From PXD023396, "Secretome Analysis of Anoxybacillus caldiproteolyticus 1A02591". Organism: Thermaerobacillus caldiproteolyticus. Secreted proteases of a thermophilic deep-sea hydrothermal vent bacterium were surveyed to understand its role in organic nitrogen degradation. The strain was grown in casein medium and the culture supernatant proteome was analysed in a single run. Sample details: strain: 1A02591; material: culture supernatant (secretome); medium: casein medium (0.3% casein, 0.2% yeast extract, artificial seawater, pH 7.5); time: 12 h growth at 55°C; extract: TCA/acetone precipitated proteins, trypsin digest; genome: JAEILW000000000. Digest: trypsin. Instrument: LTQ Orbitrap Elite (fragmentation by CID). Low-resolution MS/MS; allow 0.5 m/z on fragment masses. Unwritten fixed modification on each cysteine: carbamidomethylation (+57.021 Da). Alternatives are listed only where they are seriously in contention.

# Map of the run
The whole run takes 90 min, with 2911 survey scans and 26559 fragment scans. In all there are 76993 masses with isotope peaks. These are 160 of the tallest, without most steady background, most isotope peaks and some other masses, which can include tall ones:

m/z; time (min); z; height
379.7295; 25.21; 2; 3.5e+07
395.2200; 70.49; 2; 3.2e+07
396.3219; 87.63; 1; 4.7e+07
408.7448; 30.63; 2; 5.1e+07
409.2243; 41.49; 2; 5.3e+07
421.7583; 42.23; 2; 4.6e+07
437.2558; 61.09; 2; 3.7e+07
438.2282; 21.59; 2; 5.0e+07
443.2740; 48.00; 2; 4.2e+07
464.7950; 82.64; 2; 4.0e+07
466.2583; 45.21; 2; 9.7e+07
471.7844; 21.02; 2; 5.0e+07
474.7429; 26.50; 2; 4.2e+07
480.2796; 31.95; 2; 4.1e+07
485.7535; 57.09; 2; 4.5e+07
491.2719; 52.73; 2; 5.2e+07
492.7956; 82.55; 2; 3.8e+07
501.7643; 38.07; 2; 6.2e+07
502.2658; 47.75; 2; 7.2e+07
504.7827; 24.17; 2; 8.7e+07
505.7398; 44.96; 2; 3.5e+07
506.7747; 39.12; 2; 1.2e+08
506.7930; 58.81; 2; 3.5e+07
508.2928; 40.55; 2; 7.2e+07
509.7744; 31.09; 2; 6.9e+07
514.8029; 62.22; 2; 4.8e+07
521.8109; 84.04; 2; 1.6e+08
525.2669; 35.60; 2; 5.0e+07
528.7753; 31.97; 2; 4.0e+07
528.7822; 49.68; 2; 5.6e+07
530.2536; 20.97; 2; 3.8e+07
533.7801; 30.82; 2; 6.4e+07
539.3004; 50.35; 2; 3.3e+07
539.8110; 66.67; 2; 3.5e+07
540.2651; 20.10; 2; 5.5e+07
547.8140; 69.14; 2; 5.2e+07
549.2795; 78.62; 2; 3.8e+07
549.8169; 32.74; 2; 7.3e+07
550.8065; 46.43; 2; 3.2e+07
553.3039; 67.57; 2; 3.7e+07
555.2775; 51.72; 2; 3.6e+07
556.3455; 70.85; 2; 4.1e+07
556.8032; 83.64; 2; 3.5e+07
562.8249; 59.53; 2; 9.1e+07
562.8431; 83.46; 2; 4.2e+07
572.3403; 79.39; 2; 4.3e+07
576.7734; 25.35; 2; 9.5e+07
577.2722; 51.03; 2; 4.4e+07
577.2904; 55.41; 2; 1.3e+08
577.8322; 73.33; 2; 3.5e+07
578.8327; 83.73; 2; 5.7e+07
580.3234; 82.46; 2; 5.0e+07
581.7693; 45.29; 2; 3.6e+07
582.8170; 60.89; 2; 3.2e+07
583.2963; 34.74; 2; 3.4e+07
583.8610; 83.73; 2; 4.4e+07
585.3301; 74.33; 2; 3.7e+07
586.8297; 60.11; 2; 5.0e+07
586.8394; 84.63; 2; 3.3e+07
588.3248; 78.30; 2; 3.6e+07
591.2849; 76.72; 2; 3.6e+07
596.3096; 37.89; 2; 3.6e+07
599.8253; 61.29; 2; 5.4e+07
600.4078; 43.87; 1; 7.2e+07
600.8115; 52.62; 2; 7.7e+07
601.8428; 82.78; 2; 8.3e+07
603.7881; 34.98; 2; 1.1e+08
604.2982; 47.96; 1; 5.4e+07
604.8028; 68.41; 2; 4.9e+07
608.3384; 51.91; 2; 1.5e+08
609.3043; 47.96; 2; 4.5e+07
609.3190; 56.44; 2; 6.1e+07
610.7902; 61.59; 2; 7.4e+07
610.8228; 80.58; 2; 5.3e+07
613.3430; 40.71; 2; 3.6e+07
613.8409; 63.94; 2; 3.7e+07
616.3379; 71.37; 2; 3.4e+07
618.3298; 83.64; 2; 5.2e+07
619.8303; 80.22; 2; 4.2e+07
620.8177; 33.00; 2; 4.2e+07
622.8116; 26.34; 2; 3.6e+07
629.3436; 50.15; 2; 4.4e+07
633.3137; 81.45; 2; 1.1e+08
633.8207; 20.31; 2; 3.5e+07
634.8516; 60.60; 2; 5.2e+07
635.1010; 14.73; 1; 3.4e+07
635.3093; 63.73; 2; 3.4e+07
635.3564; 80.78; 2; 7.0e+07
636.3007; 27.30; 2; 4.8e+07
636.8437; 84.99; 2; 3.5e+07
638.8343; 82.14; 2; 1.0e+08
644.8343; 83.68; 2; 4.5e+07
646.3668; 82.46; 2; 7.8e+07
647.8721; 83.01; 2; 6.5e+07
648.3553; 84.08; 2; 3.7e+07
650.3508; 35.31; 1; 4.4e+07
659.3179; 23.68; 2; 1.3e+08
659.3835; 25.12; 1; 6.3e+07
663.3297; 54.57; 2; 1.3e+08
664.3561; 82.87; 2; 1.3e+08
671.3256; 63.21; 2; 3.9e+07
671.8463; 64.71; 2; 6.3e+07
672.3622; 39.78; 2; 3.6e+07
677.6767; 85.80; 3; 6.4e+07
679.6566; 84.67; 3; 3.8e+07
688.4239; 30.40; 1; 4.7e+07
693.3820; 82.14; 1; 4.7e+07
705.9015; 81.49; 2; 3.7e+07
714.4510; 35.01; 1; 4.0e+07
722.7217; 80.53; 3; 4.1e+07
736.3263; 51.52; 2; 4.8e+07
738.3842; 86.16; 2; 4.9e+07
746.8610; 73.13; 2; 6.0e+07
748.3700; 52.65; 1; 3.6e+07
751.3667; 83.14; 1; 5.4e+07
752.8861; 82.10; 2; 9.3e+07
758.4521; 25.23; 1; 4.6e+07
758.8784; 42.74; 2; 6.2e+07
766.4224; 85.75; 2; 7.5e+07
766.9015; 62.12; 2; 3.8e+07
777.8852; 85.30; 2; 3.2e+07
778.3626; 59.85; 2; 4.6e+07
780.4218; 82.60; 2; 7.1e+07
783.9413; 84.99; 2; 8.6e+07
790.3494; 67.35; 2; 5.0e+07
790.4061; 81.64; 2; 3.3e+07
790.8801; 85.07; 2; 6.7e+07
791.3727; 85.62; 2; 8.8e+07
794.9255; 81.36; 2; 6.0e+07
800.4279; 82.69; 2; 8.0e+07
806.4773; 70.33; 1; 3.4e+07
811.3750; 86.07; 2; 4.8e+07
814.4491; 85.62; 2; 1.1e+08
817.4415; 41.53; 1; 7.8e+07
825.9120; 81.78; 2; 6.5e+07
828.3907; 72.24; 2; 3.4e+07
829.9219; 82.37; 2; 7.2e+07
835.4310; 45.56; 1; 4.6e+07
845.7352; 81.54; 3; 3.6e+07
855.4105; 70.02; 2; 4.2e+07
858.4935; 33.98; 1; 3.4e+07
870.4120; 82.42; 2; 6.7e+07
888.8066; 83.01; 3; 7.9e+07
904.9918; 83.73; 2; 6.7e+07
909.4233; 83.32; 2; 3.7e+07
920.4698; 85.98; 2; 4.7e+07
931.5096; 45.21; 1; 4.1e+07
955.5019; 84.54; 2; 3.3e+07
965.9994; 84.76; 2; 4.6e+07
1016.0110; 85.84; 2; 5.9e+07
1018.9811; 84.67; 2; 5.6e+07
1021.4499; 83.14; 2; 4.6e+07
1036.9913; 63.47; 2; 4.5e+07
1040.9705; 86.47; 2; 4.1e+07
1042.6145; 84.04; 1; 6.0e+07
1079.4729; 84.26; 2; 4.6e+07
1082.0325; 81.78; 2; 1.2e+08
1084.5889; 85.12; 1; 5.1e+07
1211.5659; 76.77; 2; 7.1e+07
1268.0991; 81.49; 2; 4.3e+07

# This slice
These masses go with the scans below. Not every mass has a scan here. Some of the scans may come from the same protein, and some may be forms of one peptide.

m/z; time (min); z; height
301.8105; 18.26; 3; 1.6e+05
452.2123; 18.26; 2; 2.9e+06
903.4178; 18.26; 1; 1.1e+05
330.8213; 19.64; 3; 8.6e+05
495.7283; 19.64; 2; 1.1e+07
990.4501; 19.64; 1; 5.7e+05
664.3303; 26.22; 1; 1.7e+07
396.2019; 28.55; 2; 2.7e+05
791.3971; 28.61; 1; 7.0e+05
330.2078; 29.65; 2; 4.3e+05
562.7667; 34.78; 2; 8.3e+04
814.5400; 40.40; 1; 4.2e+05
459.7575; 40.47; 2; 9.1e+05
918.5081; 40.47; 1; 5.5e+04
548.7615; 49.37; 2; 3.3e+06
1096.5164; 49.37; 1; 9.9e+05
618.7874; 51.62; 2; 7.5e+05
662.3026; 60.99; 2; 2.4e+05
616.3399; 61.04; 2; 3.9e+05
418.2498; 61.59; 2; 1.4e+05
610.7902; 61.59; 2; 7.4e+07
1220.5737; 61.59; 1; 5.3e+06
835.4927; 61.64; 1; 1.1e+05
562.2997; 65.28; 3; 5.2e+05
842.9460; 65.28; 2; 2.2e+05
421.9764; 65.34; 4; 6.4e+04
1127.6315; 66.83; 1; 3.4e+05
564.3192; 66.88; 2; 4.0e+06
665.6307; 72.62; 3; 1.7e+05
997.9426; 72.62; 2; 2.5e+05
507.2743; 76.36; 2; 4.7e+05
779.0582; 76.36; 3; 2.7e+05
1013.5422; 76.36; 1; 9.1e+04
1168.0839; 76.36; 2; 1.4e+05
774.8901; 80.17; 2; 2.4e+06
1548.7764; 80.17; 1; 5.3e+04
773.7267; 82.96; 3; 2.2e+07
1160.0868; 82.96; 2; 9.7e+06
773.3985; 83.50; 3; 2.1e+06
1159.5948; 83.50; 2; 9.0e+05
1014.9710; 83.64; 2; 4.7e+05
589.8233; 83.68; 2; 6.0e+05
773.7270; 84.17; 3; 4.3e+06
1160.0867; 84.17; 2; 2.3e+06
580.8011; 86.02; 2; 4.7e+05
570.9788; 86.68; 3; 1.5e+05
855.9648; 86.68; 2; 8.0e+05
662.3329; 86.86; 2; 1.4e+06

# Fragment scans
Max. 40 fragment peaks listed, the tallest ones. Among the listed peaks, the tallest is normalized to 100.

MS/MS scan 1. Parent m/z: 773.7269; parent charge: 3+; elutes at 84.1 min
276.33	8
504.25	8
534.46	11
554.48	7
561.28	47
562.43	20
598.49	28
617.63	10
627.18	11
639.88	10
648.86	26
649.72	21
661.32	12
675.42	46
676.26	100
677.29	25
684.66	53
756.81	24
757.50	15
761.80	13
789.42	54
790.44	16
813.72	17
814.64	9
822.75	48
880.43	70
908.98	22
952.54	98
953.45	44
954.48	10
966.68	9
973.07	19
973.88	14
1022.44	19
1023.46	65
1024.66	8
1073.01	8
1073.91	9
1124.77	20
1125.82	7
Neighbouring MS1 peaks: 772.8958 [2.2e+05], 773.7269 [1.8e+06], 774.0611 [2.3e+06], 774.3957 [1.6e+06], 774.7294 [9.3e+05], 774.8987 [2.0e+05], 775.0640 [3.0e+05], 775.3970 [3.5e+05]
Peak assignments: 276.33 y2, 504.25 y4, 561.28 y5, 676.26 y6, 789.42 y7, 952.54 y8, 1023.46 y9, 966.68 b8, 534.46 b9²⁺, 648.86 b12²⁺, 684.66 b13²⁺, 822.75 b15²⁺, 880.43 b16²⁺, 973.07 b18²⁺, 1022.44 b19²⁺, 1073.01 b20²⁺, 639.88 b12-H2O²⁺, 675.42 b13-H2O²⁺, 756.81 b14-H2O²⁺, 813.72 b15-H2O²⁺, 598.49 y11²⁺ or b11²⁺, 627.18 y12²⁺ or b5, 1124.77 b10 or y10, 562.43 y5 iso1, 790.44 y7 iso1, 953.45 y8 iso1, 1024.66 y9 iso1
Possible sequences:
  LREPMPELTGATAYLN(deam)GEVTR	95%

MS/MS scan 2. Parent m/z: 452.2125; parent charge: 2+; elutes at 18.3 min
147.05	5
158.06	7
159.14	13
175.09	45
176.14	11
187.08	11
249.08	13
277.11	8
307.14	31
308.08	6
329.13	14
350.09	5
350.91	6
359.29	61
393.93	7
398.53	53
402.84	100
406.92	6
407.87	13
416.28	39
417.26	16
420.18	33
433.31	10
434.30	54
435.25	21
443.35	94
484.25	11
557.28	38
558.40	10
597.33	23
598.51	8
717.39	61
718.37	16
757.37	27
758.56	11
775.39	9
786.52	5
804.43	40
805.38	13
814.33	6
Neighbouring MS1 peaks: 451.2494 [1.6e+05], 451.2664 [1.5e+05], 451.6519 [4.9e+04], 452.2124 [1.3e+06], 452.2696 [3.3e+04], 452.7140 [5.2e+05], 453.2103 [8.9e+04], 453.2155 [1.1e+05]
Peak assignments: 147.05 y1, 307.14 y2, 420.18 y3, 557.28 y4, 717.39 y5, 359.29 y5²⁺, 804.43 y6, 402.84 y6²⁺, 187.08 b2, 484.25 b4, 597.33 b5, 757.37 b6, 786.52 y6-H2O, 393.93 y6-H2O²⁺, 329.13 b3-H2O, 159.14 a2, 443.35 precursor-H2O²⁺, 558.40 y4 iso1, 598.51 b5 iso1, 718.37 y5 iso1, 758.56 b6 iso1, 805.38 y6 iso1
Possible sequences:
  VSCHLCK	99%

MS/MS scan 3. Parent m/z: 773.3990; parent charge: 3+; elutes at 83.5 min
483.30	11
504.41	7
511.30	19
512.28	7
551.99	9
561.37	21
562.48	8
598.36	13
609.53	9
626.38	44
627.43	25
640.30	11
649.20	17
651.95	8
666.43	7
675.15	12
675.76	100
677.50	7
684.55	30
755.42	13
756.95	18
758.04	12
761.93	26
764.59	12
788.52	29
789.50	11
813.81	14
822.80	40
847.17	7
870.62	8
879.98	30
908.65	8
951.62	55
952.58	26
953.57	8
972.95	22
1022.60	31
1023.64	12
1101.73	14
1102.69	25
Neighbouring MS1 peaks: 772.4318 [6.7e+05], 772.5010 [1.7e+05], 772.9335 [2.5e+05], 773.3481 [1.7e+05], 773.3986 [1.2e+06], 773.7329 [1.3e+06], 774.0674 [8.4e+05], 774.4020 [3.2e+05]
Against scan 1, this peptide measures about 0.98 Da lighter. The peaks in common include scan 1's b12²⁺, b13²⁺, b15²⁺, y4 and y5.
Peak assignments: 504.41 y4, 561.37 y5, 788.52 y7, 951.62 y8, 1022.60 y9, 626.38 y12²⁺, 649.20 b12²⁺, 684.55 b13²⁺, 822.80 b15²⁺, 756.95 b14-H2O²⁺, 870.62 b16-H2O²⁺, 789.50 y7 iso1, 952.58 y8 iso1, 1023.64 y9 iso1
Possible sequences:
  LREPMPELTGATAYLNGEVTR	99%

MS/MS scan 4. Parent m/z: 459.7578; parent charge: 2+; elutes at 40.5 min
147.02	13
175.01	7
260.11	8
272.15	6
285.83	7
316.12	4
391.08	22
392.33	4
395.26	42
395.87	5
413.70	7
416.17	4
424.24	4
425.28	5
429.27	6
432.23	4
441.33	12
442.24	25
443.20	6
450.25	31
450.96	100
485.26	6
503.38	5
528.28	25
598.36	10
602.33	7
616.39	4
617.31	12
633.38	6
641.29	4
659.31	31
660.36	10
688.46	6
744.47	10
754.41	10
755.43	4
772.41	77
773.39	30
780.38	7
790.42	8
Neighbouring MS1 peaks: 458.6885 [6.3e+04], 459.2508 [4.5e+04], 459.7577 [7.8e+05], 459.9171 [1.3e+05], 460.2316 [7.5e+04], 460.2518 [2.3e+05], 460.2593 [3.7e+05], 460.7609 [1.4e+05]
Peak assignments: 147.02 y1, 260.11 y2, 391.08 y3, 633.38 y5, 395.26 y6²⁺, 528.28 b4, 659.31 b5, 772.41 b6, 616.39 y5-NH3, 641.29 b5-H2O, 754.41 b6-H2O, 450.96 precursor-H2O²⁺, 660.36 b5 iso1, 773.39 b6 iso1
Possible sequences:
  ERLEMLK	99%

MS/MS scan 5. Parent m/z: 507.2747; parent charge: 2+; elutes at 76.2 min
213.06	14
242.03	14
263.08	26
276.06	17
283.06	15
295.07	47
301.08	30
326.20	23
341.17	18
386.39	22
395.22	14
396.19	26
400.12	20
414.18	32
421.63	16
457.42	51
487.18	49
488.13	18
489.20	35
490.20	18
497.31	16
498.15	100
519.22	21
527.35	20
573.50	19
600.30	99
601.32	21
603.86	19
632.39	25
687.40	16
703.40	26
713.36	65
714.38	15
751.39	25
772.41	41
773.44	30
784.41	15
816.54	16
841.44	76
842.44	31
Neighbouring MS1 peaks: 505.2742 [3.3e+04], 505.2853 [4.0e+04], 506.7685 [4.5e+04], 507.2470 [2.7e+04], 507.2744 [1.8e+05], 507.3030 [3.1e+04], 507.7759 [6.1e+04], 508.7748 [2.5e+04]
Peak assignments: 263.08 y2, 400.12 y3, 487.18 y4, 600.30 y5, 713.36 y6, 784.41 y7, 841.44 y8, 301.08 b4, 414.18 b5, 527.35 b6, 751.39 b8, 283.06 b4-H2O, 396.19 b5-H2O, 498.15 precursor-H2O²⁺, 488.13 y4 iso1, 601.32 y5 iso1, 714.38 y6 iso1, 842.44 y8 iso1
Possible sequences:
  TAGAILSHPF	99%

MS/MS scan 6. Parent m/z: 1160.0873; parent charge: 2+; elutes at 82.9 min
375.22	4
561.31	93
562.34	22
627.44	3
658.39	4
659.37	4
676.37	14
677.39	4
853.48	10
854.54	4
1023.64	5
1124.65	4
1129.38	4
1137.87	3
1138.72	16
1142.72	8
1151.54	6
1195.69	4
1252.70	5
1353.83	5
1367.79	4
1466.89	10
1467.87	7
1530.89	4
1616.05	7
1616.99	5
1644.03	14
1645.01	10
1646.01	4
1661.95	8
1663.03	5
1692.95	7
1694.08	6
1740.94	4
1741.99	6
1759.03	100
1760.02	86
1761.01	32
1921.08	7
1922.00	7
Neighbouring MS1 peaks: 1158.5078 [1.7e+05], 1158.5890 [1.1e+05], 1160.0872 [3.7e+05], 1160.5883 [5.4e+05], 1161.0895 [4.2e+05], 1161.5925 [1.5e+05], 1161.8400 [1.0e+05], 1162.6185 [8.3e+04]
The same neutral mass as scan 1, in a different charge state. The peaks in common include that scan's y5, y6 and y9.
Peak assignments: 375.22 y3, 561.31 y5, 676.37 y6, 1023.64 y9, 1252.70 y12, 1353.83 y13, 1466.89 y14, 1692.95 y16, 1921.08 y18, 627.44 b5, 853.48 b7, 1367.79 b13, 1530.89 b14, 1644.03 b15, 1759.03 b16, 658.39 y6-H2O, 659.37 y6-NH3, 1740.94 b16-H2O, 1741.99 b16-NH3, 1616.05 a15, 562.34 y5 iso1, 854.54 b7 iso1, 1467.87 y14 iso1, 1645.01 b15 iso1, 1694.08 y16 iso1, 1760.02 b16 iso1, 1922.00 y18 iso1
Possible sequences:
  LREPMPELTGATAYLN(deam)GEVTR	98%

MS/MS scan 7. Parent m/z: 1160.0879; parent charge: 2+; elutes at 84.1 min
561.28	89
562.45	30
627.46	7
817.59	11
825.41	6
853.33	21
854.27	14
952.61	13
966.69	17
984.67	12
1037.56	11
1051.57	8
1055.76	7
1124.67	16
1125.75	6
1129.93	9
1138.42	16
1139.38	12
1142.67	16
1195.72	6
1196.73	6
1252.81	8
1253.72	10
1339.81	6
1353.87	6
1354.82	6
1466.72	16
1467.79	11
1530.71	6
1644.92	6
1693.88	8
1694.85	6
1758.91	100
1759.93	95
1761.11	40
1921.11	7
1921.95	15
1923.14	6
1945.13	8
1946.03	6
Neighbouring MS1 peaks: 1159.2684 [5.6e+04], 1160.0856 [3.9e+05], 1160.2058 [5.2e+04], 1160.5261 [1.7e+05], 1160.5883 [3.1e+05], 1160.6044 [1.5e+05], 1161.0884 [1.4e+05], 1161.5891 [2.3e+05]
Same precursor as scan 6. Shared peaks include scan 6's b7, b14, b16, y5, y12, y13, y14 and y18.
Peak assignments: 561.28 y5, 952.61 y8, 1252.81 y12, 1353.87 y13, 1466.72 y14, 1921.11 y18, 627.46 b5, 853.33 b7, 966.69 b8, 1530.71 b14, 1758.91 b16, 1945.13 b18, 825.41 a7, 1339.81 a13, 1124.67 y10 or b10, 562.45 y5 iso1, 854.27 b7 iso1, 1354.82 y13 iso1, 1467.79 y14 iso1, 1759.93 b16 iso1, 1946.03 b18 iso1
Possible sequences:
  LREPMPELTGATAYLN(deam)GEVTR	99%

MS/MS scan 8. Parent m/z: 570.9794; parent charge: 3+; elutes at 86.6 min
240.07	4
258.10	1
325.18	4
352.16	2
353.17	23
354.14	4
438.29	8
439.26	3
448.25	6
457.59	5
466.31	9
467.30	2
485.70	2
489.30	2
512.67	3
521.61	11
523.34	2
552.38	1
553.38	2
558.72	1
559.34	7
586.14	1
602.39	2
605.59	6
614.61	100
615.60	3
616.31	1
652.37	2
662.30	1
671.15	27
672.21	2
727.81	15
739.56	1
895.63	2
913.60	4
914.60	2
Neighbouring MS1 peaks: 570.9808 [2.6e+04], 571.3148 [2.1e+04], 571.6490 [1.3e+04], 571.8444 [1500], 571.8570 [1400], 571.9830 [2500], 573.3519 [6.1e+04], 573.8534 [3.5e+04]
Peak assignments: 913.60 y7, 457.59 y7²⁺, 521.61 y8²⁺, 614.61 y10²⁺, 671.15 y11²⁺, 727.81 y12²⁺, 605.59 y10-H2O²⁺, 240.07 b2-H2O, 353.17 b3-H2O, 466.31 b4-H2O, 914.60 y7 iso1
Possible sequences:
  EQLIGEKPTLIHFW	99%

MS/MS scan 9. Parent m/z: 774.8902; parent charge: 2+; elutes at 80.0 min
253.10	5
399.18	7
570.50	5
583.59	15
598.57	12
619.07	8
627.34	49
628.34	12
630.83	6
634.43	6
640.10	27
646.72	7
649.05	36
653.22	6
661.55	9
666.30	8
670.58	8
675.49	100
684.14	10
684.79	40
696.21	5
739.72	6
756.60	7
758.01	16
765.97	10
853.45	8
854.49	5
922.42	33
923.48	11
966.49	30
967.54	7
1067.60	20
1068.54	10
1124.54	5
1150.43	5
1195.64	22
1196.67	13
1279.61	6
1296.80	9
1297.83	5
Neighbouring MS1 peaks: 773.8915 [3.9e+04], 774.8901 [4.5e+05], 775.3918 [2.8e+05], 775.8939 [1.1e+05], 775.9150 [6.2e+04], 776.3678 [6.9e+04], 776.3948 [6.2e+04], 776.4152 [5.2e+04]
Relative to scan 1, the neutral mass is about 770.39 Da lighter. Shared peaks include that scan's b8, b12²⁺ and b13²⁺.
Peak assignments: 922.42 y9, 1150.43 y11, 399.18 b3, 627.34 b5, 853.45 b7, 966.49 b8, 1067.60 b9, 1124.54 b10, 1195.64 b11, 598.57 b11²⁺, 1296.80 b12, 649.05 b12²⁺, 684.79 b13²⁺, 675.49 b13-H2O²⁺, 765.97 precursor-H2O²⁺, 628.34 b5 iso1, 854.49 b7 iso1, 923.48 y9 iso1, 967.54 b8 iso1, 1068.54 b9 iso1, 1196.67 b11 iso1, 1297.83 b12 iso1
Possible sequences:
  LREPMPELTGATAY	99%

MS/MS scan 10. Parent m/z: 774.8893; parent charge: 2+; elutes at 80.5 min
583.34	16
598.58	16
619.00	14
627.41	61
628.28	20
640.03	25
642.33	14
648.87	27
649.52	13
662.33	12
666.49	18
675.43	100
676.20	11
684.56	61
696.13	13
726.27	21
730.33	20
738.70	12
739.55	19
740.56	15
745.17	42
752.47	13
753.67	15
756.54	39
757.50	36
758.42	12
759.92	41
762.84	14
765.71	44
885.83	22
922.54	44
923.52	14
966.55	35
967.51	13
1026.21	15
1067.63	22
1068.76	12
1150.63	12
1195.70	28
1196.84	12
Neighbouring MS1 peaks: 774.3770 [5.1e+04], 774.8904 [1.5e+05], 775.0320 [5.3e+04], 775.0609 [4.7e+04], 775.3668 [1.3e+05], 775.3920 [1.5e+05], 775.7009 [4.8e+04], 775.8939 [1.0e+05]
Same precursor as scan 9. Recurring here: that scan's b5, b8, b9, b11, b11²⁺, b13²⁺, y9 and y11.
Peak assignments: 583.34 y6, 922.54 y9, 1150.63 y11, 627.41 b5, 966.55 b8, 1067.63 b9, 1195.70 b11, 598.58 b11²⁺, 684.56 b13²⁺, 765.71 precursor-H2O²⁺, 628.28 b5 iso1, 923.52 y9 iso1, 967.51 b8 iso1, 1068.76 b9 iso1, 1196.84 b11 iso1
Possible sequences:
  LREPMPELTGATAY	99%

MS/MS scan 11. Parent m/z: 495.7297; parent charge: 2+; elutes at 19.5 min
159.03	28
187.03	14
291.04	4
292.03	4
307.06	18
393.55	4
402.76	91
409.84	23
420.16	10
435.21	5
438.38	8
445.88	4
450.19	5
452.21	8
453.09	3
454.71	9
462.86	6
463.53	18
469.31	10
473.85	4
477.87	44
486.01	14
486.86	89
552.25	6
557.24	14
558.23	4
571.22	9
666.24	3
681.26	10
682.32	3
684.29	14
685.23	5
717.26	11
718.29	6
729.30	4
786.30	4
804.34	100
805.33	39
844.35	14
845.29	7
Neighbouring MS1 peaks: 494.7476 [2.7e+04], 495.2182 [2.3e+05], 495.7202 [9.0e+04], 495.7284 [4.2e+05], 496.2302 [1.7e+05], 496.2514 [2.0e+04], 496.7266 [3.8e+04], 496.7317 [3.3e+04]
Compared with scan 2, this peptide measures about 87.03 Da heavier. The peaks in common include scan 2's y2, y3, y4, y5, y6 and y6²⁺. Moved by the same mass: that scan's b4 to 571.22 (b5 here), b5 to 684.29 (b6 here), b6 to 844.35 (b7 here).
Peak assignments: 307.06 y2, 420.16 y3, 557.24 y4, 717.26 y5, 804.34 y6, 402.76 y6²⁺, 452.21 y7²⁺, 187.03 b2, 571.22 b5, 684.29 b6, 844.35 b7, 786.30 y6-H2O, 666.24 b6-H2O, 159.03 a2, 486.86 precursor-H2O²⁺, 558.23 y4 iso1, 685.23 b6 iso1, 718.29 y5 iso1, 805.33 y6 iso1, 845.29 b7 iso1
Possible sequences:
  SVSCHLCK	99%

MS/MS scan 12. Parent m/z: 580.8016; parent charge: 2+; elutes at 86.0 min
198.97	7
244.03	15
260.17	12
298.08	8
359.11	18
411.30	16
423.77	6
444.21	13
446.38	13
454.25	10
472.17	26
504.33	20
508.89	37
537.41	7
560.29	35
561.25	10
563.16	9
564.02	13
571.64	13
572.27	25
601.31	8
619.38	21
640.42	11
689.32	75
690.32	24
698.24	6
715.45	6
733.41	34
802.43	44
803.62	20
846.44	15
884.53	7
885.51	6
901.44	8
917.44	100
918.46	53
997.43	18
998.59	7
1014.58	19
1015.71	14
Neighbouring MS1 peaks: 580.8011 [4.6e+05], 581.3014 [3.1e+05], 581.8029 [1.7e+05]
Peak assignments: 260.17 y2, 446.38 y3, 560.29 y4, 689.32 y5, 802.43 y6, 917.44 y7, 508.89 y8²⁺, 537.41 y9²⁺, 244.03 b3, 359.11 b4, 472.17 b5, 601.31 b6, 715.45 b7, 901.44 b8, 1014.58 b9, 454.25 b5-H2O, 698.24 b7-NH3, 884.53 b8-NH3, 997.43 b9-NH3, 444.21 a5, 571.64 precursor-H2O²⁺, 561.25 y4 iso1, 690.32 y5 iso1, 803.62 y6 iso1, 918.46 y7 iso1, 1015.71 b9 iso1
Possible sequences:
  SGVDLENWLK	99%

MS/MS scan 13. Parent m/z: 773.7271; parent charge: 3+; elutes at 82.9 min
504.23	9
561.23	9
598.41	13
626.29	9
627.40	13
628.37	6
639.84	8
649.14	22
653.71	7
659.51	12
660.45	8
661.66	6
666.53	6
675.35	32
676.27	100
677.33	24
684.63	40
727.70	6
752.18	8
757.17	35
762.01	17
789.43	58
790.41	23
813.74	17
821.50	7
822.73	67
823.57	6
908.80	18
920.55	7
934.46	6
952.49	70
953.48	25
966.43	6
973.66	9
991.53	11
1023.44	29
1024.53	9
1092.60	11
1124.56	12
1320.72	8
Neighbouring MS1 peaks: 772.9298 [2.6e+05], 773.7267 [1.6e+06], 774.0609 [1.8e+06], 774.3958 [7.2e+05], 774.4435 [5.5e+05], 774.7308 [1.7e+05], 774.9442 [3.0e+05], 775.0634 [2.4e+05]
Same neutral mass as scan 6, at another charge and at about the same time. The peaks in common include that scan's b5, y5, y6 and y9.
Peak assignments: 504.23 y4, 561.23 y5, 676.27 y6, 789.43 y7, 952.49 y8, 1023.44 y9, 627.40 b5, 966.43 b8, 649.14 b12²⁺, 684.63 b13²⁺, 822.73 b15²⁺, 908.80 b17²⁺, 934.46 y8-H2O, 639.84 b12-H2O²⁺, 675.35 b13-H2O²⁺, 598.41 y11²⁺ or b11²⁺, 1124.56 y10 or b10, 628.37 b5 iso1, 790.41 y7 iso1, 953.48 y8 iso1, 1024.53 y9 iso1
Possible sequences:
  LREPMPELTGATAYLN(deam)GEVTR	95%

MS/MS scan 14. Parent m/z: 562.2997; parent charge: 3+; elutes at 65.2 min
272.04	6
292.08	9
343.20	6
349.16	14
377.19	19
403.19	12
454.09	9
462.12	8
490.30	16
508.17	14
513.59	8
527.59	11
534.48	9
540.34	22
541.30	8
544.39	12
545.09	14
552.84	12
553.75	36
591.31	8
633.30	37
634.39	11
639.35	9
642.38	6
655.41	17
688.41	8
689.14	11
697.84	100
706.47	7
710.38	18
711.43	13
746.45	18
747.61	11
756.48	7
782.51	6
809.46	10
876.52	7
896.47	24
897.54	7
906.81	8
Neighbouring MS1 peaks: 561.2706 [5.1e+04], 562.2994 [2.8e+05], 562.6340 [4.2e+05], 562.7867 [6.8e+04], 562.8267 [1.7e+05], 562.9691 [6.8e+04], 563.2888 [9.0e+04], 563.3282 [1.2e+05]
Peak assignments: 272.04 y2, 403.19 y3, 540.34 y4, 639.35 y5, 710.38 y6, 809.46 y7, 697.84 y12²⁺, 508.17 y13³⁺, 292.08 b2, 876.52 b7, 688.41 y12-H2O²⁺, 633.30 y11²⁺ or b11-H2O²⁺, 541.30 y4 iso1
Possible sequences:
  YKEELNVVAVHMPR	99%

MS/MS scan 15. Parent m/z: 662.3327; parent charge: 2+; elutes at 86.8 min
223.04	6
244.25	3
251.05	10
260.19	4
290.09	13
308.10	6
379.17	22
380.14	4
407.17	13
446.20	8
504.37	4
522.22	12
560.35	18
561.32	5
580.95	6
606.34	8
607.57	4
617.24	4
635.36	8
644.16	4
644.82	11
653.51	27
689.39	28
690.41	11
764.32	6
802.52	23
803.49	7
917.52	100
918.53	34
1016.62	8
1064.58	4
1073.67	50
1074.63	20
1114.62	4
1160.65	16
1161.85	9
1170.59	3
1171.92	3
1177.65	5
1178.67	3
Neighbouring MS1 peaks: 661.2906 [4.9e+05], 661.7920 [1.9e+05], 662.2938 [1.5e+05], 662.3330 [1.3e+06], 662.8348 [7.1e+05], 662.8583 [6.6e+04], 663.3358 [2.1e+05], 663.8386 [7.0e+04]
Relative to scan 12, the neutral mass is about 163.06 Da heavier. Recurring here: scan 12's y2, y3, y4, y5, y6 and y7. Shifted by that mass: that scan's b3 to 407.17 (b4 here), b4 to 522.22 (b5 here), b5 to 635.36 (b6 here), b6 to 764.32 (b7 here), b8 to 1064.58 (b9 here).
Peak assignments: 260.19 y2, 446.20 y3, 560.35 y4, 689.39 y5, 802.52 y6, 917.52 y7, 1016.62 y8, 1073.67 y9, 1160.65 y10, 580.95 y10²⁺, 251.05 b2, 308.10 b3, 407.17 b4, 522.22 b5, 635.36 b6, 764.32 b7, 1064.58 b9, 1177.65 b10, 290.09 b3-H2O, 504.37 b5-H2O, 617.24 b6-H2O, 223.04 a2, 379.17 a4, 653.51 precursor-H2O²⁺, 561.32 y4 iso1, 690.41 y5 iso1, 803.49 y6 iso1, 918.53 y7 iso1, 1074.63 y9 iso1, 1178.67 b10 iso1
Possible sequences:
  YSGVDLENWLK	99%

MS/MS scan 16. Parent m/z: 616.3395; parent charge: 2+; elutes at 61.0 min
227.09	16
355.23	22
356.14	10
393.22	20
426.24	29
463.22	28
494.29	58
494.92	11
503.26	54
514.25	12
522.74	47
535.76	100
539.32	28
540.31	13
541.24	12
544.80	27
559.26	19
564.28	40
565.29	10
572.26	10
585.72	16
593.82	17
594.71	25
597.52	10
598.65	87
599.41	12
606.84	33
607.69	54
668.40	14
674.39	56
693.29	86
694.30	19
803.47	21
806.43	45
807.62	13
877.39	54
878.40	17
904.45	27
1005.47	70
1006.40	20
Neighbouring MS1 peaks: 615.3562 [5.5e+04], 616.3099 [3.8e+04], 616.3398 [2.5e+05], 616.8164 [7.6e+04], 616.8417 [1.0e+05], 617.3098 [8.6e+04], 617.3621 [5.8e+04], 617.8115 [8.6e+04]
Peak assignments: 463.22 y5, 564.28 y6, 693.29 y7, 806.43 y8, 877.39 y9, 1005.47 y10, 503.26 y10²⁺, 227.09 b2, 355.23 b3, 426.24 b4, 539.32 b5, 668.40 b6, 607.69 precursor-H2O²⁺, 540.31 b5 iso1, 565.29 y6 iso1, 694.30 y7 iso1, 807.62 y8 iso1, 878.40 y9 iso1, 1006.40 y10 iso1
Possible sequences:
  LIQAIETGGMAK	99%

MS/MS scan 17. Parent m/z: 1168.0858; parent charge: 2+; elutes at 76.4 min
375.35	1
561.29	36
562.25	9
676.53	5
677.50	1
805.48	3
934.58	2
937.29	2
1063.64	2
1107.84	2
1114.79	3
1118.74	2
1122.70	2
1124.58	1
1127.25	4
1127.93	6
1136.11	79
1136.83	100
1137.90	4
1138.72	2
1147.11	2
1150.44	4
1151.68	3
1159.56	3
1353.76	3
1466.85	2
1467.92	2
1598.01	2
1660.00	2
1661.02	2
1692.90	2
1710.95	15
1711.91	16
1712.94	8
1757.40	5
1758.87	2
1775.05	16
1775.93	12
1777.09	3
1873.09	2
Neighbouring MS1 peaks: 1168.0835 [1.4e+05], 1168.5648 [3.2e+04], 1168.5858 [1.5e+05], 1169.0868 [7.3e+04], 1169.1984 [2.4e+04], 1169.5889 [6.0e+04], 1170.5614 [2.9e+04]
Compared with scan 7, the neutral mass is about 16.00 Da heavier. Shared peaks include scan 7's y5, y13 and y14. Moved by the same mass: that scan's b16 to 1775.05.
Peak assignments: 375.35 y3, 561.29 y5, 676.53 y6, 1353.76 y13, 1466.85 y14, 1660.00 b15, 1775.05 b16, 1122.70 b10-H2O, 562.25 y5 iso1, 677.50 y6 iso1, 1467.92 y14 iso1, 1661.02 b15 iso1, 1775.93 b16 iso1
Possible sequences:
  LREPM(ox)PELTGATAYLN(deam)GEVTR	90%

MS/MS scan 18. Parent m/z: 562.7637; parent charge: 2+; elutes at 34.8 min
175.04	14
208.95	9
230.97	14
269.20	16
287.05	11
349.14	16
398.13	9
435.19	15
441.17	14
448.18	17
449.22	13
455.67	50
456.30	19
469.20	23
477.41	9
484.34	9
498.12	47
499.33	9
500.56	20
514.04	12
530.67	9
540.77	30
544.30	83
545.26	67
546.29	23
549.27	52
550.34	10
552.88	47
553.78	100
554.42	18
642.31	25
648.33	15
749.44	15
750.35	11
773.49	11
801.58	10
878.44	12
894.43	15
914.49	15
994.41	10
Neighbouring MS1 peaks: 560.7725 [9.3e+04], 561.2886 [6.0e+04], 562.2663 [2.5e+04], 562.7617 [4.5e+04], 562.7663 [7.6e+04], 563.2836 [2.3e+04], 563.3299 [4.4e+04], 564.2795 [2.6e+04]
Peak assignments: 175.04 y1, 349.14 y3, 448.18 y4, 549.27 y5, 648.33 y6, 749.44 y7, 878.44 y8, 553.78 precursor-H2O²⁺, 550.34 y5 iso1
Possible sequences:
  MDETVTVSSR	99%

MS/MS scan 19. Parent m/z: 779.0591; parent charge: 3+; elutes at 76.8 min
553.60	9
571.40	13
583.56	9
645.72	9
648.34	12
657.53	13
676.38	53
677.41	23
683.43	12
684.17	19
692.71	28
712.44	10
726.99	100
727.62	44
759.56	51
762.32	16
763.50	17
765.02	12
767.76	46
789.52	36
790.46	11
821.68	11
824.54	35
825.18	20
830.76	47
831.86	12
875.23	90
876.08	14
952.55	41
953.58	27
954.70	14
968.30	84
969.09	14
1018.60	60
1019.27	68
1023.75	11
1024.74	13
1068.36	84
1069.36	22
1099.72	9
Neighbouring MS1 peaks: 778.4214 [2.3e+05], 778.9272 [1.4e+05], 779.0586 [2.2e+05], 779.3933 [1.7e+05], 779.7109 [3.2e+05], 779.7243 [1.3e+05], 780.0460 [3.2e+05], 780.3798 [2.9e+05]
Compared with scan 13, this peptide measures about 16.00 Da heavier. The peaks in common include that scan's y6, y7, y8 and y9. Moved by the same mass, divided by the ion's charge: scan 13's b13²⁺ to 692.71, b15²⁺ to 830.76.
Peak assignments: 676.38 y6, 789.52 y7, 952.55 y8, 1023.75 y9, 692.71 b13²⁺, 830.76 b15²⁺, 683.43 b13-H2O²⁺, 765.02 b14-H2O²⁺, 821.68 b15-H2O²⁺, 712.44 a6, 790.46 y7 iso1, 953.58 y8 iso1
Possible sequences:
  LREPM(ox)PELTGATAYLN(deam)GEVTR	75%
  something else	25%

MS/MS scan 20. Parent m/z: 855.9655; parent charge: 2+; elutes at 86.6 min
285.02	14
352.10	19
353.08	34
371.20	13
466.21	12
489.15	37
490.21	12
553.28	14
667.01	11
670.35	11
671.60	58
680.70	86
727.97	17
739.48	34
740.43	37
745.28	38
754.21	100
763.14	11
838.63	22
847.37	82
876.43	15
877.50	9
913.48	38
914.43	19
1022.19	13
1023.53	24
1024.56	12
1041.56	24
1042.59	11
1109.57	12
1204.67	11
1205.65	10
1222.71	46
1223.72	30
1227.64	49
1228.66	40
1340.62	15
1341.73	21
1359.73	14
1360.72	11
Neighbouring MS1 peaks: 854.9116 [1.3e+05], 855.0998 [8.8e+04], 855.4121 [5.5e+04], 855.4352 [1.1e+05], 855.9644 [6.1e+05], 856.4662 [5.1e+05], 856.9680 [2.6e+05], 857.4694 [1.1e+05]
Peak assignments: 352.10 y2, 489.15 y3, 913.48 y7, 1041.56 y8, 1227.64 y10, 1340.62 y11, 371.20 b3, 670.35 b6, 1109.57 b10, 1222.71 b11, 1359.73 b12, 1023.53 y8-H2O, 353.08 b3-H2O, 466.21 b4-H2O, 1204.67 b11-H2O, 1341.73 b12-H2O, 847.37 precursor-H2O²⁺, 490.21 y3 iso1, 914.43 y7 iso1, 1042.59 y8 iso1, 1223.72 b11 iso1, 1228.66 y10 iso1, 1360.72 b12 iso1
Possible sequences:
  EQLIGEKPTLIHFW	99%

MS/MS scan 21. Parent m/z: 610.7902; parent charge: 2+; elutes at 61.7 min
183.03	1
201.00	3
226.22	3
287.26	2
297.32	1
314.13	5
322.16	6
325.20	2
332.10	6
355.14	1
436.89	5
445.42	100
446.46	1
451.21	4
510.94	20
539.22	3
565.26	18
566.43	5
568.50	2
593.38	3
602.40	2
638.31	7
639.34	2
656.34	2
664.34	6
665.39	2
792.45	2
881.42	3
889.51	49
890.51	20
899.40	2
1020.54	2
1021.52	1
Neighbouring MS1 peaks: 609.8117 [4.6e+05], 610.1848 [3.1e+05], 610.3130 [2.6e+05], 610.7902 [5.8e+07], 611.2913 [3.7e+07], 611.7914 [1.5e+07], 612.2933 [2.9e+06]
Peak assignments: 322.16 y2, 451.21 y3, 565.26 y4, 664.34 y5, 889.51 y7, 445.42 y7²⁺, 1020.54 y8, 510.94 y8²⁺, 201.00 b2, 332.10 b3, 656.34 b6, 899.40 b8, 183.03 b2-H2O, 314.13 b3-H2O, 539.22 b5-H2O, 638.31 b6-H2O, 881.42 b8-H2O, 566.43 y4 iso1, 665.39 y5 iso1, 890.51 y7 iso1, 1021.52 y8 iso1
Possible sequences:
  EAMPQVNEFR	99%

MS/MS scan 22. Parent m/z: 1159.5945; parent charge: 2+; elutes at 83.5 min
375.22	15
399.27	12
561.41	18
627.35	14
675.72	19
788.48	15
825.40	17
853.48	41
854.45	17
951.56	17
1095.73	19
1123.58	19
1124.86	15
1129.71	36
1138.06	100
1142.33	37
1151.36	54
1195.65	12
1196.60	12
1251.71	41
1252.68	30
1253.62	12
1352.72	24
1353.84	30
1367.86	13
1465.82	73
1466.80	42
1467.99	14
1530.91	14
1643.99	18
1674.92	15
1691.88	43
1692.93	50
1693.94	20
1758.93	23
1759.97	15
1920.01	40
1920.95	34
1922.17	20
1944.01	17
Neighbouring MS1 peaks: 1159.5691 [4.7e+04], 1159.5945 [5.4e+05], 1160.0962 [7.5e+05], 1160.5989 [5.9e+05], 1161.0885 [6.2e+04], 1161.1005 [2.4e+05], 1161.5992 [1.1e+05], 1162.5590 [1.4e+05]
Same neutral mass as scan 3, at another charge and at about the same time. Shared peaks include that scan's y5, y7 and y8.
Peak assignments: 375.22 y3, 561.41 y5, 788.48 y7, 951.56 y8, 1123.58 y10, 1251.71 y12, 1352.72 y13, 1465.82 y14, 1691.88 y16, 1920.01 y18, 399.27 b3, 627.35 b5, 853.48 b7, 1195.65 b11, 1367.86 b13, 1530.91 b14, 1643.99 b15, 1944.01 b18, 1674.92 y16-NH3, 825.40 a7, 854.45 b7 iso1, 1252.68 y12 iso1, 1466.80 y14 iso1, 1692.93 y16 iso1, 1920.95 y18 iso1
Possible sequences:
  LREPMPELTGATAYLNGEVTR	99%

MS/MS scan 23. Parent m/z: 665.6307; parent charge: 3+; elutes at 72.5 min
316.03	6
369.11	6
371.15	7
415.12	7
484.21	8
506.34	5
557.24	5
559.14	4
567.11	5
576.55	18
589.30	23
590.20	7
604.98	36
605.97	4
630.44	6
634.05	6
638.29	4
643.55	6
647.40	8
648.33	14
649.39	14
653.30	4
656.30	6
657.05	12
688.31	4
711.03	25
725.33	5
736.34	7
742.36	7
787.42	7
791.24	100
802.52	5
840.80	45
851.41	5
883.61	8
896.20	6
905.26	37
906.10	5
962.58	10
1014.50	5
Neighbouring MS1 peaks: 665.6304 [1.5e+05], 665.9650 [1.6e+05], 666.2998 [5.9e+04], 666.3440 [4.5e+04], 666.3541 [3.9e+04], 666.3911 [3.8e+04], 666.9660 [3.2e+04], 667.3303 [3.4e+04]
Peak assignments: 736.34 y7, 851.41 y8, 1014.50 y9, 604.98 y11²⁺, 711.03 y13²⁺, 791.24 y14²⁺, 840.80 y15²⁺, 905.26 y16²⁺, 962.58 y17²⁺, 316.03 b3, 415.12 b4, 787.42 b7, 630.44 b11²⁺, 557.24 b5-H2O, 656.30 b6-H2O, 576.55 y10²⁺ or y6
Possible sequences:
  ADEVCVIGHYDCGMGAIK	99%

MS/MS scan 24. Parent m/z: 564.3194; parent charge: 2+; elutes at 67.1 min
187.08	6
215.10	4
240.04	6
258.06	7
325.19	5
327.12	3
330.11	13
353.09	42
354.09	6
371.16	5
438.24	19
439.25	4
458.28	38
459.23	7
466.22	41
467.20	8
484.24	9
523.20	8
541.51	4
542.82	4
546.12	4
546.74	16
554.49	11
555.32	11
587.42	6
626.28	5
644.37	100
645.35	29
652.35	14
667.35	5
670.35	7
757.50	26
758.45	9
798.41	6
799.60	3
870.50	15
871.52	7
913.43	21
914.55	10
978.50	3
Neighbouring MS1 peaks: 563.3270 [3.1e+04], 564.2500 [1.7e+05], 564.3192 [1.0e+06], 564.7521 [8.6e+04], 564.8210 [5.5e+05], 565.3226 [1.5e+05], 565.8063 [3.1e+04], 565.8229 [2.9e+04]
Relative to scan 20, the neutral mass is about 583.29 Da lighter. Recurring here: scan 20's b3 and b6. Moved by the same mass: scan 20's y7 to 330.11 (y3 here), y8 to 458.28 (y4 here), y10 to 644.37 (y6 here), y11 to 757.50 (y7 here).
Peak assignments: 330.11 y3, 458.28 y4, 587.42 y5, 644.37 y6, 757.50 y7, 870.50 y8, 258.06 b2, 371.16 b3, 484.24 b4, 670.35 b6, 798.41 b7, 215.10 y2-H2O, 626.28 y6-H2O, 240.04 b2-H2O, 353.09 b3-H2O, 466.22 b4-H2O, 523.20 b5-H2O, 652.35 b6-H2O, 978.50 b9-H2O, 555.32 precursor-H2O²⁺, 459.23 y4 iso1, 645.35 y6 iso1, 758.45 y7 iso1, 799.60 b7 iso1, 871.52 y8 iso1
Possible sequences:
  EQLIGEKPTL	99%

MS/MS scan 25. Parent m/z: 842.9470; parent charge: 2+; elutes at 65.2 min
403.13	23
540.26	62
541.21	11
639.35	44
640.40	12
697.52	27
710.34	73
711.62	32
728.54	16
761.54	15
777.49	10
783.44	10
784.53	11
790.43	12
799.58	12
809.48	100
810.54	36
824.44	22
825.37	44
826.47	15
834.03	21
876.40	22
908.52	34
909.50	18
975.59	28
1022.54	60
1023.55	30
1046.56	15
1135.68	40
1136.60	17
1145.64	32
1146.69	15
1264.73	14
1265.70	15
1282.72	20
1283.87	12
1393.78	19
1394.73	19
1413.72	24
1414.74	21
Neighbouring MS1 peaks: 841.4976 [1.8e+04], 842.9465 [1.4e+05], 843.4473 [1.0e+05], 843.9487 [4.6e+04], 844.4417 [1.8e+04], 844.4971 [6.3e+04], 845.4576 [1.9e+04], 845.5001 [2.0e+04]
The same neutral mass as scan 14, at another charge and at about the same time. Shared peaks include scan 14's b7, y4, y5, y6, y7 and y12²⁺.
Peak assignments: 540.26 y4, 639.35 y5, 710.34 y6, 809.48 y7, 908.52 y8, 1022.54 y9, 1135.68 y10, 1264.73 y11, 1393.78 y12, 697.52 y12²⁺, 761.54 y13²⁺, 777.49 b6, 876.40 b7, 975.59 b8, 1046.56 b9, 1145.64 b10, 1282.72 b11, 1413.72 b12, 1265.70 b11-NH3, 403.13 y3 or b3-H2O, 834.03 precursor-H2O²⁺, 541.21 y4 iso1, 640.40 y5 iso1, 810.54 y7 iso1, 909.50 y8 iso1, 1023.55 y9 iso1, 1136.60 y10 iso1, 1146.69 b10 iso1, 1283.87 b11 iso1, 1394.73 y12 iso1, 1414.74 b12 iso1
Possible sequences:
  YKEELNVVAVHMPR	99%

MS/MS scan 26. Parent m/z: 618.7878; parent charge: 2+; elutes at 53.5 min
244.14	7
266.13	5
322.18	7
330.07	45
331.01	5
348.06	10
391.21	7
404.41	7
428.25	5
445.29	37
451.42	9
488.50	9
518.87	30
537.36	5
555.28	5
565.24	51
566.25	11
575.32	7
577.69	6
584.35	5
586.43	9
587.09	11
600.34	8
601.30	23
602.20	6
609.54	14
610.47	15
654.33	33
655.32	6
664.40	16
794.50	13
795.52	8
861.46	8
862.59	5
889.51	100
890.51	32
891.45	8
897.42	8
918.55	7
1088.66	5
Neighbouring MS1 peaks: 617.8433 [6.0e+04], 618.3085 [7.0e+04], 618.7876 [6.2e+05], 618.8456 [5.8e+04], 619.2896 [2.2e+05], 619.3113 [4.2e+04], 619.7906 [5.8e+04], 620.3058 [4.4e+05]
Compared with scan 21, the neutral mass is about 16.00 Da heavier. Recurring here: that scan's y2, y3, y4, y5 and y7. Shifted by that mass, divided by the ion's charge: scan 21's b3 to 348.06, y8²⁺ to 518.87.
Peak assignments: 322.18 y2, 451.42 y3, 565.24 y4, 664.40 y5, 889.51 y7, 518.87 y8²⁺, 348.06 b3, 445.29 b4, 330.07 b3-H2O, 428.25 b4-NH3, 555.28 b5-H2O, 654.33 b6-H2O, 897.42 b8-H2O, 566.25 y4 iso1, 890.51 y7 iso1
Possible sequences:
  EAM(ox)PQVNEFR	99%

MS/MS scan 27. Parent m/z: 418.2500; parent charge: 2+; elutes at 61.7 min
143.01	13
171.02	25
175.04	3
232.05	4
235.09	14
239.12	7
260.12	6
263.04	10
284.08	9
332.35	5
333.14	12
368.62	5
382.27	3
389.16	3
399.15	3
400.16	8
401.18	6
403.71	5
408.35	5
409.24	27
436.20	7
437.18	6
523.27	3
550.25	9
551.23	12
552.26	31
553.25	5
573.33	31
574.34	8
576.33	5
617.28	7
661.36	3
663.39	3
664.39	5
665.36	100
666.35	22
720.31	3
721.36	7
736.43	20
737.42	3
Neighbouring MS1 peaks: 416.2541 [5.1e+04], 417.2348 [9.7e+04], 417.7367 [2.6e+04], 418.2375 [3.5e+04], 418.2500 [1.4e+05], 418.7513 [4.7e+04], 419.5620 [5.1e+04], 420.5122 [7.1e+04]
Peak assignments: 260.12 y2, 389.16 y3, 552.26 y4, 665.36 y5, 333.14 y5²⁺, 736.43 y6, 171.02 b2, 284.08 b3, 576.33 b5, 143.01 a2, 661.36 a6, 409.24 precursor-H2O²⁺, 553.25 y4 iso1, 666.35 y5 iso1, 737.42 y6 iso1
Possible sequences:
  VAIYELK	99%

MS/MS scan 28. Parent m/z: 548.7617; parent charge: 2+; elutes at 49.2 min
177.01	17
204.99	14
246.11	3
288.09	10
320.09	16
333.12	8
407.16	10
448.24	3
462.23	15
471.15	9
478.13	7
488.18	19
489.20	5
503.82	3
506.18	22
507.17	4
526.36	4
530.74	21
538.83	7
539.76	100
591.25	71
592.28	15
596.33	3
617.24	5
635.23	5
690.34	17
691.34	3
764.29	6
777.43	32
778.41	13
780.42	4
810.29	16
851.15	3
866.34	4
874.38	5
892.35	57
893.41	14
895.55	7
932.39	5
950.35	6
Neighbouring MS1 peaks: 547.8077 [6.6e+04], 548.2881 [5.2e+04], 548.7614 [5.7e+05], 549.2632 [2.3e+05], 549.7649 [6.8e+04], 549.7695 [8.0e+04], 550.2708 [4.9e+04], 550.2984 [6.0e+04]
Peak assignments: 246.11 y2, 333.12 y3, 462.23 y4, 591.25 y5, 690.34 y6, 777.43 y7, 892.35 y8, 204.99 b2, 320.09 b3, 407.16 b4, 506.18 b5, 635.23 b6, 764.29 b7, 950.35 b9, 874.38 y8-H2O, 488.18 b5-H2O, 617.24 b6-H2O, 932.39 b9-H2O, 177.01 a2, 478.13 a5, 539.76 precursor-H2O²⁺, 507.17 b5 iso1, 592.28 y5 iso1, 691.34 y6 iso1, 778.41 y7 iso1, 893.41 y8 iso1
Possible sequences:
  GFDSVEESVK	99%

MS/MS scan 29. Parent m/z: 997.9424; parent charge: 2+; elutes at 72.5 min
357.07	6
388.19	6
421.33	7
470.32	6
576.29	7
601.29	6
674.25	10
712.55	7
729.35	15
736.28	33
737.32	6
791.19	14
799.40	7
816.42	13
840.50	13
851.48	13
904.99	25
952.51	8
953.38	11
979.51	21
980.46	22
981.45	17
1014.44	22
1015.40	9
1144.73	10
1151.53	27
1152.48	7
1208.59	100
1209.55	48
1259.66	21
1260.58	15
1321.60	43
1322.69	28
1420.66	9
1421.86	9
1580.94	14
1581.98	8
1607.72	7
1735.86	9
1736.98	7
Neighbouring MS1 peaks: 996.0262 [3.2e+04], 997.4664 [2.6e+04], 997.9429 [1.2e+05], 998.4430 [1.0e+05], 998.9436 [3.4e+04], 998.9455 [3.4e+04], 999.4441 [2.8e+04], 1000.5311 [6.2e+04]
Same neutral mass as scan 23, at another charge and at about the same time. The peaks in common include that scan's y7, y8, y9, y14²⁺, y15²⁺ and y16²⁺.
Peak assignments: 388.19 y4, 576.29 y6, 736.28 y7, 851.48 y8, 1014.44 y9, 1151.53 y10, 1208.59 y11, 1321.60 y12, 1420.66 y13, 1580.94 y14, 791.19 y14²⁺, 840.50 y15²⁺, 904.99 y16²⁺, 674.25 b6, 1144.73 b10, 1259.66 b11, 1607.72 b14, 1735.86 b16, 816.42 a8, 953.38 y17-H2O²⁺ or a9, 737.32 y7 iso1, 1015.40 y9 iso1, 1152.48 y10 iso1, 1209.55 y11 iso1, 1260.58 b11 iso1, 1322.69 y12 iso1, 1581.98 y14 iso1, 1736.98 b16 iso1
Possible sequences:
  ADEVCVIGHYDCGMGAIK	99%

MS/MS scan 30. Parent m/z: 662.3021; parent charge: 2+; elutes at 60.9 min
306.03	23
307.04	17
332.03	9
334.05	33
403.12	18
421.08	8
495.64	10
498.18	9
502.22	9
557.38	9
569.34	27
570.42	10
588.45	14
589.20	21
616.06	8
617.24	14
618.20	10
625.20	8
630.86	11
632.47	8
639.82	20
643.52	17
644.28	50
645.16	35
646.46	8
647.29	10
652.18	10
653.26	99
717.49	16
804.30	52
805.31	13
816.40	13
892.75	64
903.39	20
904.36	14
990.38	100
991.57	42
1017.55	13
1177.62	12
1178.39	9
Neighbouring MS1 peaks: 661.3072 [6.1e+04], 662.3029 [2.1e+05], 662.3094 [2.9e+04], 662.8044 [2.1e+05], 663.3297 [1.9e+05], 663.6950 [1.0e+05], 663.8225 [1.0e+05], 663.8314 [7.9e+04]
Compared with scan 11, this peptide measures about 333.14 Da heavier. The peaks in common include scan 11's y4, y5 and y6. Shifted by that mass: scan 11's b6 to 1017.55 (b8 here), b7 to 1177.62 (b9 here).
Peak assignments: 557.38 y4, 717.49 y5, 804.30 y6, 903.39 y7, 990.38 y8, 495.64 y8²⁺, 334.05 b2, 421.08 b3, 1017.55 b8, 1177.62 b9, 502.22 b4-H2O, 306.03 a2, 403.12 b3-H2O or y3-NH3, 653.26 precursor-H2O²⁺, 805.31 y6 iso1, 991.57 y8 iso1
Possible sequences:
  FWSVSCHLCK	99%

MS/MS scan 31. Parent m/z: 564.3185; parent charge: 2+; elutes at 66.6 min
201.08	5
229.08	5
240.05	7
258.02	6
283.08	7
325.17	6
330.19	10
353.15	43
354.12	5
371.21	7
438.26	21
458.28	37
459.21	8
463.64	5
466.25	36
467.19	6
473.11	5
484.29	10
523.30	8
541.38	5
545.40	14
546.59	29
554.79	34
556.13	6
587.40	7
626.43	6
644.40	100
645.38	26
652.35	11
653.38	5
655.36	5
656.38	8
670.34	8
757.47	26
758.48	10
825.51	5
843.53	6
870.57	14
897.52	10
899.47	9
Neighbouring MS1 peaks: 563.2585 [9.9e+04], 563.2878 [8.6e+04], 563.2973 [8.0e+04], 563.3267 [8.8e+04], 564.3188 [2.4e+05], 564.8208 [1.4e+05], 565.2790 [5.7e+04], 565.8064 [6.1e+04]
Same precursor as scan 24. Shared peaks include scan 24's b4, b6, y3, y4, y5, y6, y7 and y8.
Peak assignments: 330.19 y3, 458.28 y4, 587.40 y5, 644.40 y6, 757.47 y7, 870.57 y8, 258.02 b2, 371.21 b3, 484.29 b4, 541.38 b5, 670.34 b6, 626.43 y6-H2O, 240.05 b2-H2O, 353.15 b3-H2O, 466.25 b4-H2O, 523.30 b5-H2O, 652.35 b6-H2O, 459.21 y4 iso1, 645.38 y6 iso1, 758.48 y7 iso1
Possible sequences:
  EQLIGEKPTL	99%

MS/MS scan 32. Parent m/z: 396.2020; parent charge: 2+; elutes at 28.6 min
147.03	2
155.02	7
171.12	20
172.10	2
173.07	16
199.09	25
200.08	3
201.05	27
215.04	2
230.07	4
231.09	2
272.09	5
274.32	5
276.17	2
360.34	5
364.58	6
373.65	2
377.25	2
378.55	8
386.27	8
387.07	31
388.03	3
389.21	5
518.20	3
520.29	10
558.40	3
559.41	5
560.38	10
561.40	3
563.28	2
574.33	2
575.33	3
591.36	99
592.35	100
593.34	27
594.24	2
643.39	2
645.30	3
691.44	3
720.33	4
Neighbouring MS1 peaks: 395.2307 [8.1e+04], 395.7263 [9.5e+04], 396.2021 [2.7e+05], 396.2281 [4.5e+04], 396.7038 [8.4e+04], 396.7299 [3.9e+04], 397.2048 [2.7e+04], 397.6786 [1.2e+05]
Peak assignments: 147.03 y1, 276.17 y2, 389.21 y3, 520.29 y4, 591.36 y5, 720.33 y6, 201.05 b2, 272.09 b3, 645.30 b6, 173.07 a2, 387.07 precursor-H2O²⁺
Possible sequences:
  AEAMLEK	99%

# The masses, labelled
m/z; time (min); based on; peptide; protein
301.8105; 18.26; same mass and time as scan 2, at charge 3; VSCHLCK; Thiol-disulfide isomerase/thioredoxin (A0A7V9Z501)
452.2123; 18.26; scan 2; VSCHLCK; Thiol-disulfide isomerase/thioredoxin (A0A7V9Z501)
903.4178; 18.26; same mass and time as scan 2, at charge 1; VSCHLCK; Thiol-disulfide isomerase/thioredoxin (A0A7V9Z501)
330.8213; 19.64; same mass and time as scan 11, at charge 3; SVSCHLCK; Thiol-disulfide isomerase/thioredoxin (A0A7V9Z501)
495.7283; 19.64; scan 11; SVSCHLCK; Thiol-disulfide isomerase/thioredoxin (A0A7V9Z501)
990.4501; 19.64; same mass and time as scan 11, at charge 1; SVSCHLCK; Thiol-disulfide isomerase/thioredoxin (A0A7V9Z501)
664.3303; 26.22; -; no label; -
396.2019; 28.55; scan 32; AEAMLEK; carbonic anhydrase (A0A7V9Z4J8)
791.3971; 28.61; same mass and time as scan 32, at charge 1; AEAMLEK; carbonic anhydrase (A0A7V9Z4J8)
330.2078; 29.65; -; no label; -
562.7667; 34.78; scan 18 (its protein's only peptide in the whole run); MDETVTVSSR; serine-type D-Ala-D-Ala carboxypeptidase (A0A7W0BYQ3) (rests on one peptide)
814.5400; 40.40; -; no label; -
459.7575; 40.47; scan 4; ERLEMLK; carbonic anhydrase (A0A7V9Z4J8)
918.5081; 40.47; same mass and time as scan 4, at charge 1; ERLEMLK; carbonic anhydrase (A0A7V9Z4J8)
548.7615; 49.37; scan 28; GFDSVEESVK; carbonic anhydrase (A0A7V9Z4J8)
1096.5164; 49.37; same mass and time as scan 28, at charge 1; GFDSVEESVK; carbonic anhydrase (A0A7V9Z4J8)
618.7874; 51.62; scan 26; EAM(ox)PQVNEFR; Thiol-disulfide isomerase/thioredoxin (A0A7V9Z501)
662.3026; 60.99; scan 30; FWSVSCHLCK; Thiol-disulfide isomerase/thioredoxin (A0A7V9Z501)
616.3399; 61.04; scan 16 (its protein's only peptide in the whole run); LIQAIETGGMAK; Ribosome-associated protein (A0A7W0BXT1) (rests on one peptide)
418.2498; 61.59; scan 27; VAIYELK; carbonic anhydrase (A0A7V9Z4J8)
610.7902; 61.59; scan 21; EAMPQVNEFR; Thiol-disulfide isomerase/thioredoxin (A0A7V9Z501)
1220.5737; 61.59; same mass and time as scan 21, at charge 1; EAMPQVNEFR; Thiol-disulfide isomerase/thioredoxin (A0A7V9Z501)
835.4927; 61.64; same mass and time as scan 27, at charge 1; VAIYELK; carbonic anhydrase (A0A7V9Z4J8)
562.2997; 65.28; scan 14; YKEELNVVAVHMPR; Thiol-disulfide isomerase/thioredoxin (A0A7V9Z501)
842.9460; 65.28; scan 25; YKEELNVVAVHMPR; Thiol-disulfide isomerase/thioredoxin (A0A7V9Z501)
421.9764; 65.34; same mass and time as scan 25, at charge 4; YKEELNVVAVHMPR; Thiol-disulfide isomerase/thioredoxin (A0A7V9Z501)
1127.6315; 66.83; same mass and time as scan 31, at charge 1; EQLIGEKPTL; Thiol-disulfide isomerase/thioredoxin (A0A7V9Z501)
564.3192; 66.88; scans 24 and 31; EQLIGEKPTL; Thiol-disulfide isomerase/thioredoxin (A0A7V9Z501)
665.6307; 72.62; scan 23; ADEVCVIGHYDCGMGAIK; carbonic anhydrase (A0A7V9Z4J8)
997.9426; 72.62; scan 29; ADEVCVIGHYDCGMGAIK; carbonic anhydrase (A0A7V9Z4J8)
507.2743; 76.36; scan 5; TAGAILSHPF; carbonic anhydrase (A0A7V9Z4J8)
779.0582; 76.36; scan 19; LREPM(ox)PELTGATAYLN(deam)GEVTR (uncertain); Thiol-disulfide isomerase/thioredoxin (A0A7V9Z501), if the peptide is right
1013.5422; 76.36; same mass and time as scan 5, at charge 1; TAGAILSHPF; carbonic anhydrase (A0A7V9Z4J8)
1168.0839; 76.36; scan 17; LREPM(ox)PELTGATAYLN(deam)GEVTR; Thiol-disulfide isomerase/thioredoxin (A0A7V9Z501)
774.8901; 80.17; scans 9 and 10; LREPMPELTGATAY; Thiol-disulfide isomerase/thioredoxin (A0A7V9Z501)
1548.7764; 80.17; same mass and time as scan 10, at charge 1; LREPMPELTGATAY; Thiol-disulfide isomerase/thioredoxin (A0A7V9Z501)
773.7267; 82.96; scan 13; LREPMPELTGATAYLN(deam)GEVTR; Thiol-disulfide isomerase/thioredoxin (A0A7V9Z501)
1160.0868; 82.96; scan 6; LREPMPELTGATAYLN(deam)GEVTR; Thiol-disulfide isomerase/thioredoxin (A0A7V9Z501)
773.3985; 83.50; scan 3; LREPMPELTGATAYLNGEVTR; Thiol-disulfide isomerase/thioredoxin (A0A7V9Z501)
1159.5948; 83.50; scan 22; LREPMPELTGATAYLNGEVTR; Thiol-disulfide isomerase/thioredoxin (A0A7V9Z501)
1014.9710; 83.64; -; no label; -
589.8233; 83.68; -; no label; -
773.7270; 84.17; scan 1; LREPMPELTGATAYLN(deam)GEVTR; Thiol-disulfide isomerase/thioredoxin (A0A7V9Z501)
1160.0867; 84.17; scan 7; LREPMPELTGATAYLN(deam)GEVTR; Thiol-disulfide isomerase/thioredoxin (A0A7V9Z501)
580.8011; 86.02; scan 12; SGVDLENWLK; carbonic anhydrase (A0A7V9Z4J8)
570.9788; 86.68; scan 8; EQLIGEKPTLIHFW; Thiol-disulfide isomerase/thioredoxin (A0A7V9Z501)
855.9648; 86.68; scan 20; EQLIGEKPTLIHFW; Thiol-disulfide isomerase/thioredoxin (A0A7V9Z501)
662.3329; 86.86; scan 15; YSGVDLENWLK; carbonic anhydrase (A0A7V9Z4J8)

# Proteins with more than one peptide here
- Scans 1, 2, 3, 6, 7, 8, 9, 10, 11, 13, 14, 17, 20, 21, 22, 24, 25, 26, 30 and 31: 9 peptides of Thiol-disulfide isomerase/thioredoxin (HNR31_000930, A0A7V9Z501, Thermaerobacillus caldiproteolyticus). These scans cover residues 4-56 and 59-72 of its 153 residues. Scan 19 may belong here too.
- Scans 4, 5, 12, 15, 23, 27, 28, 29 and 32: 8 peptides of carbonic anhydrase (HNR31_000656, A0A7V9Z4J8, Thermaerobacillus caldiproteolyticus). These scans cover residues 63-72, 81-112 and 121-148 of its 187 residues.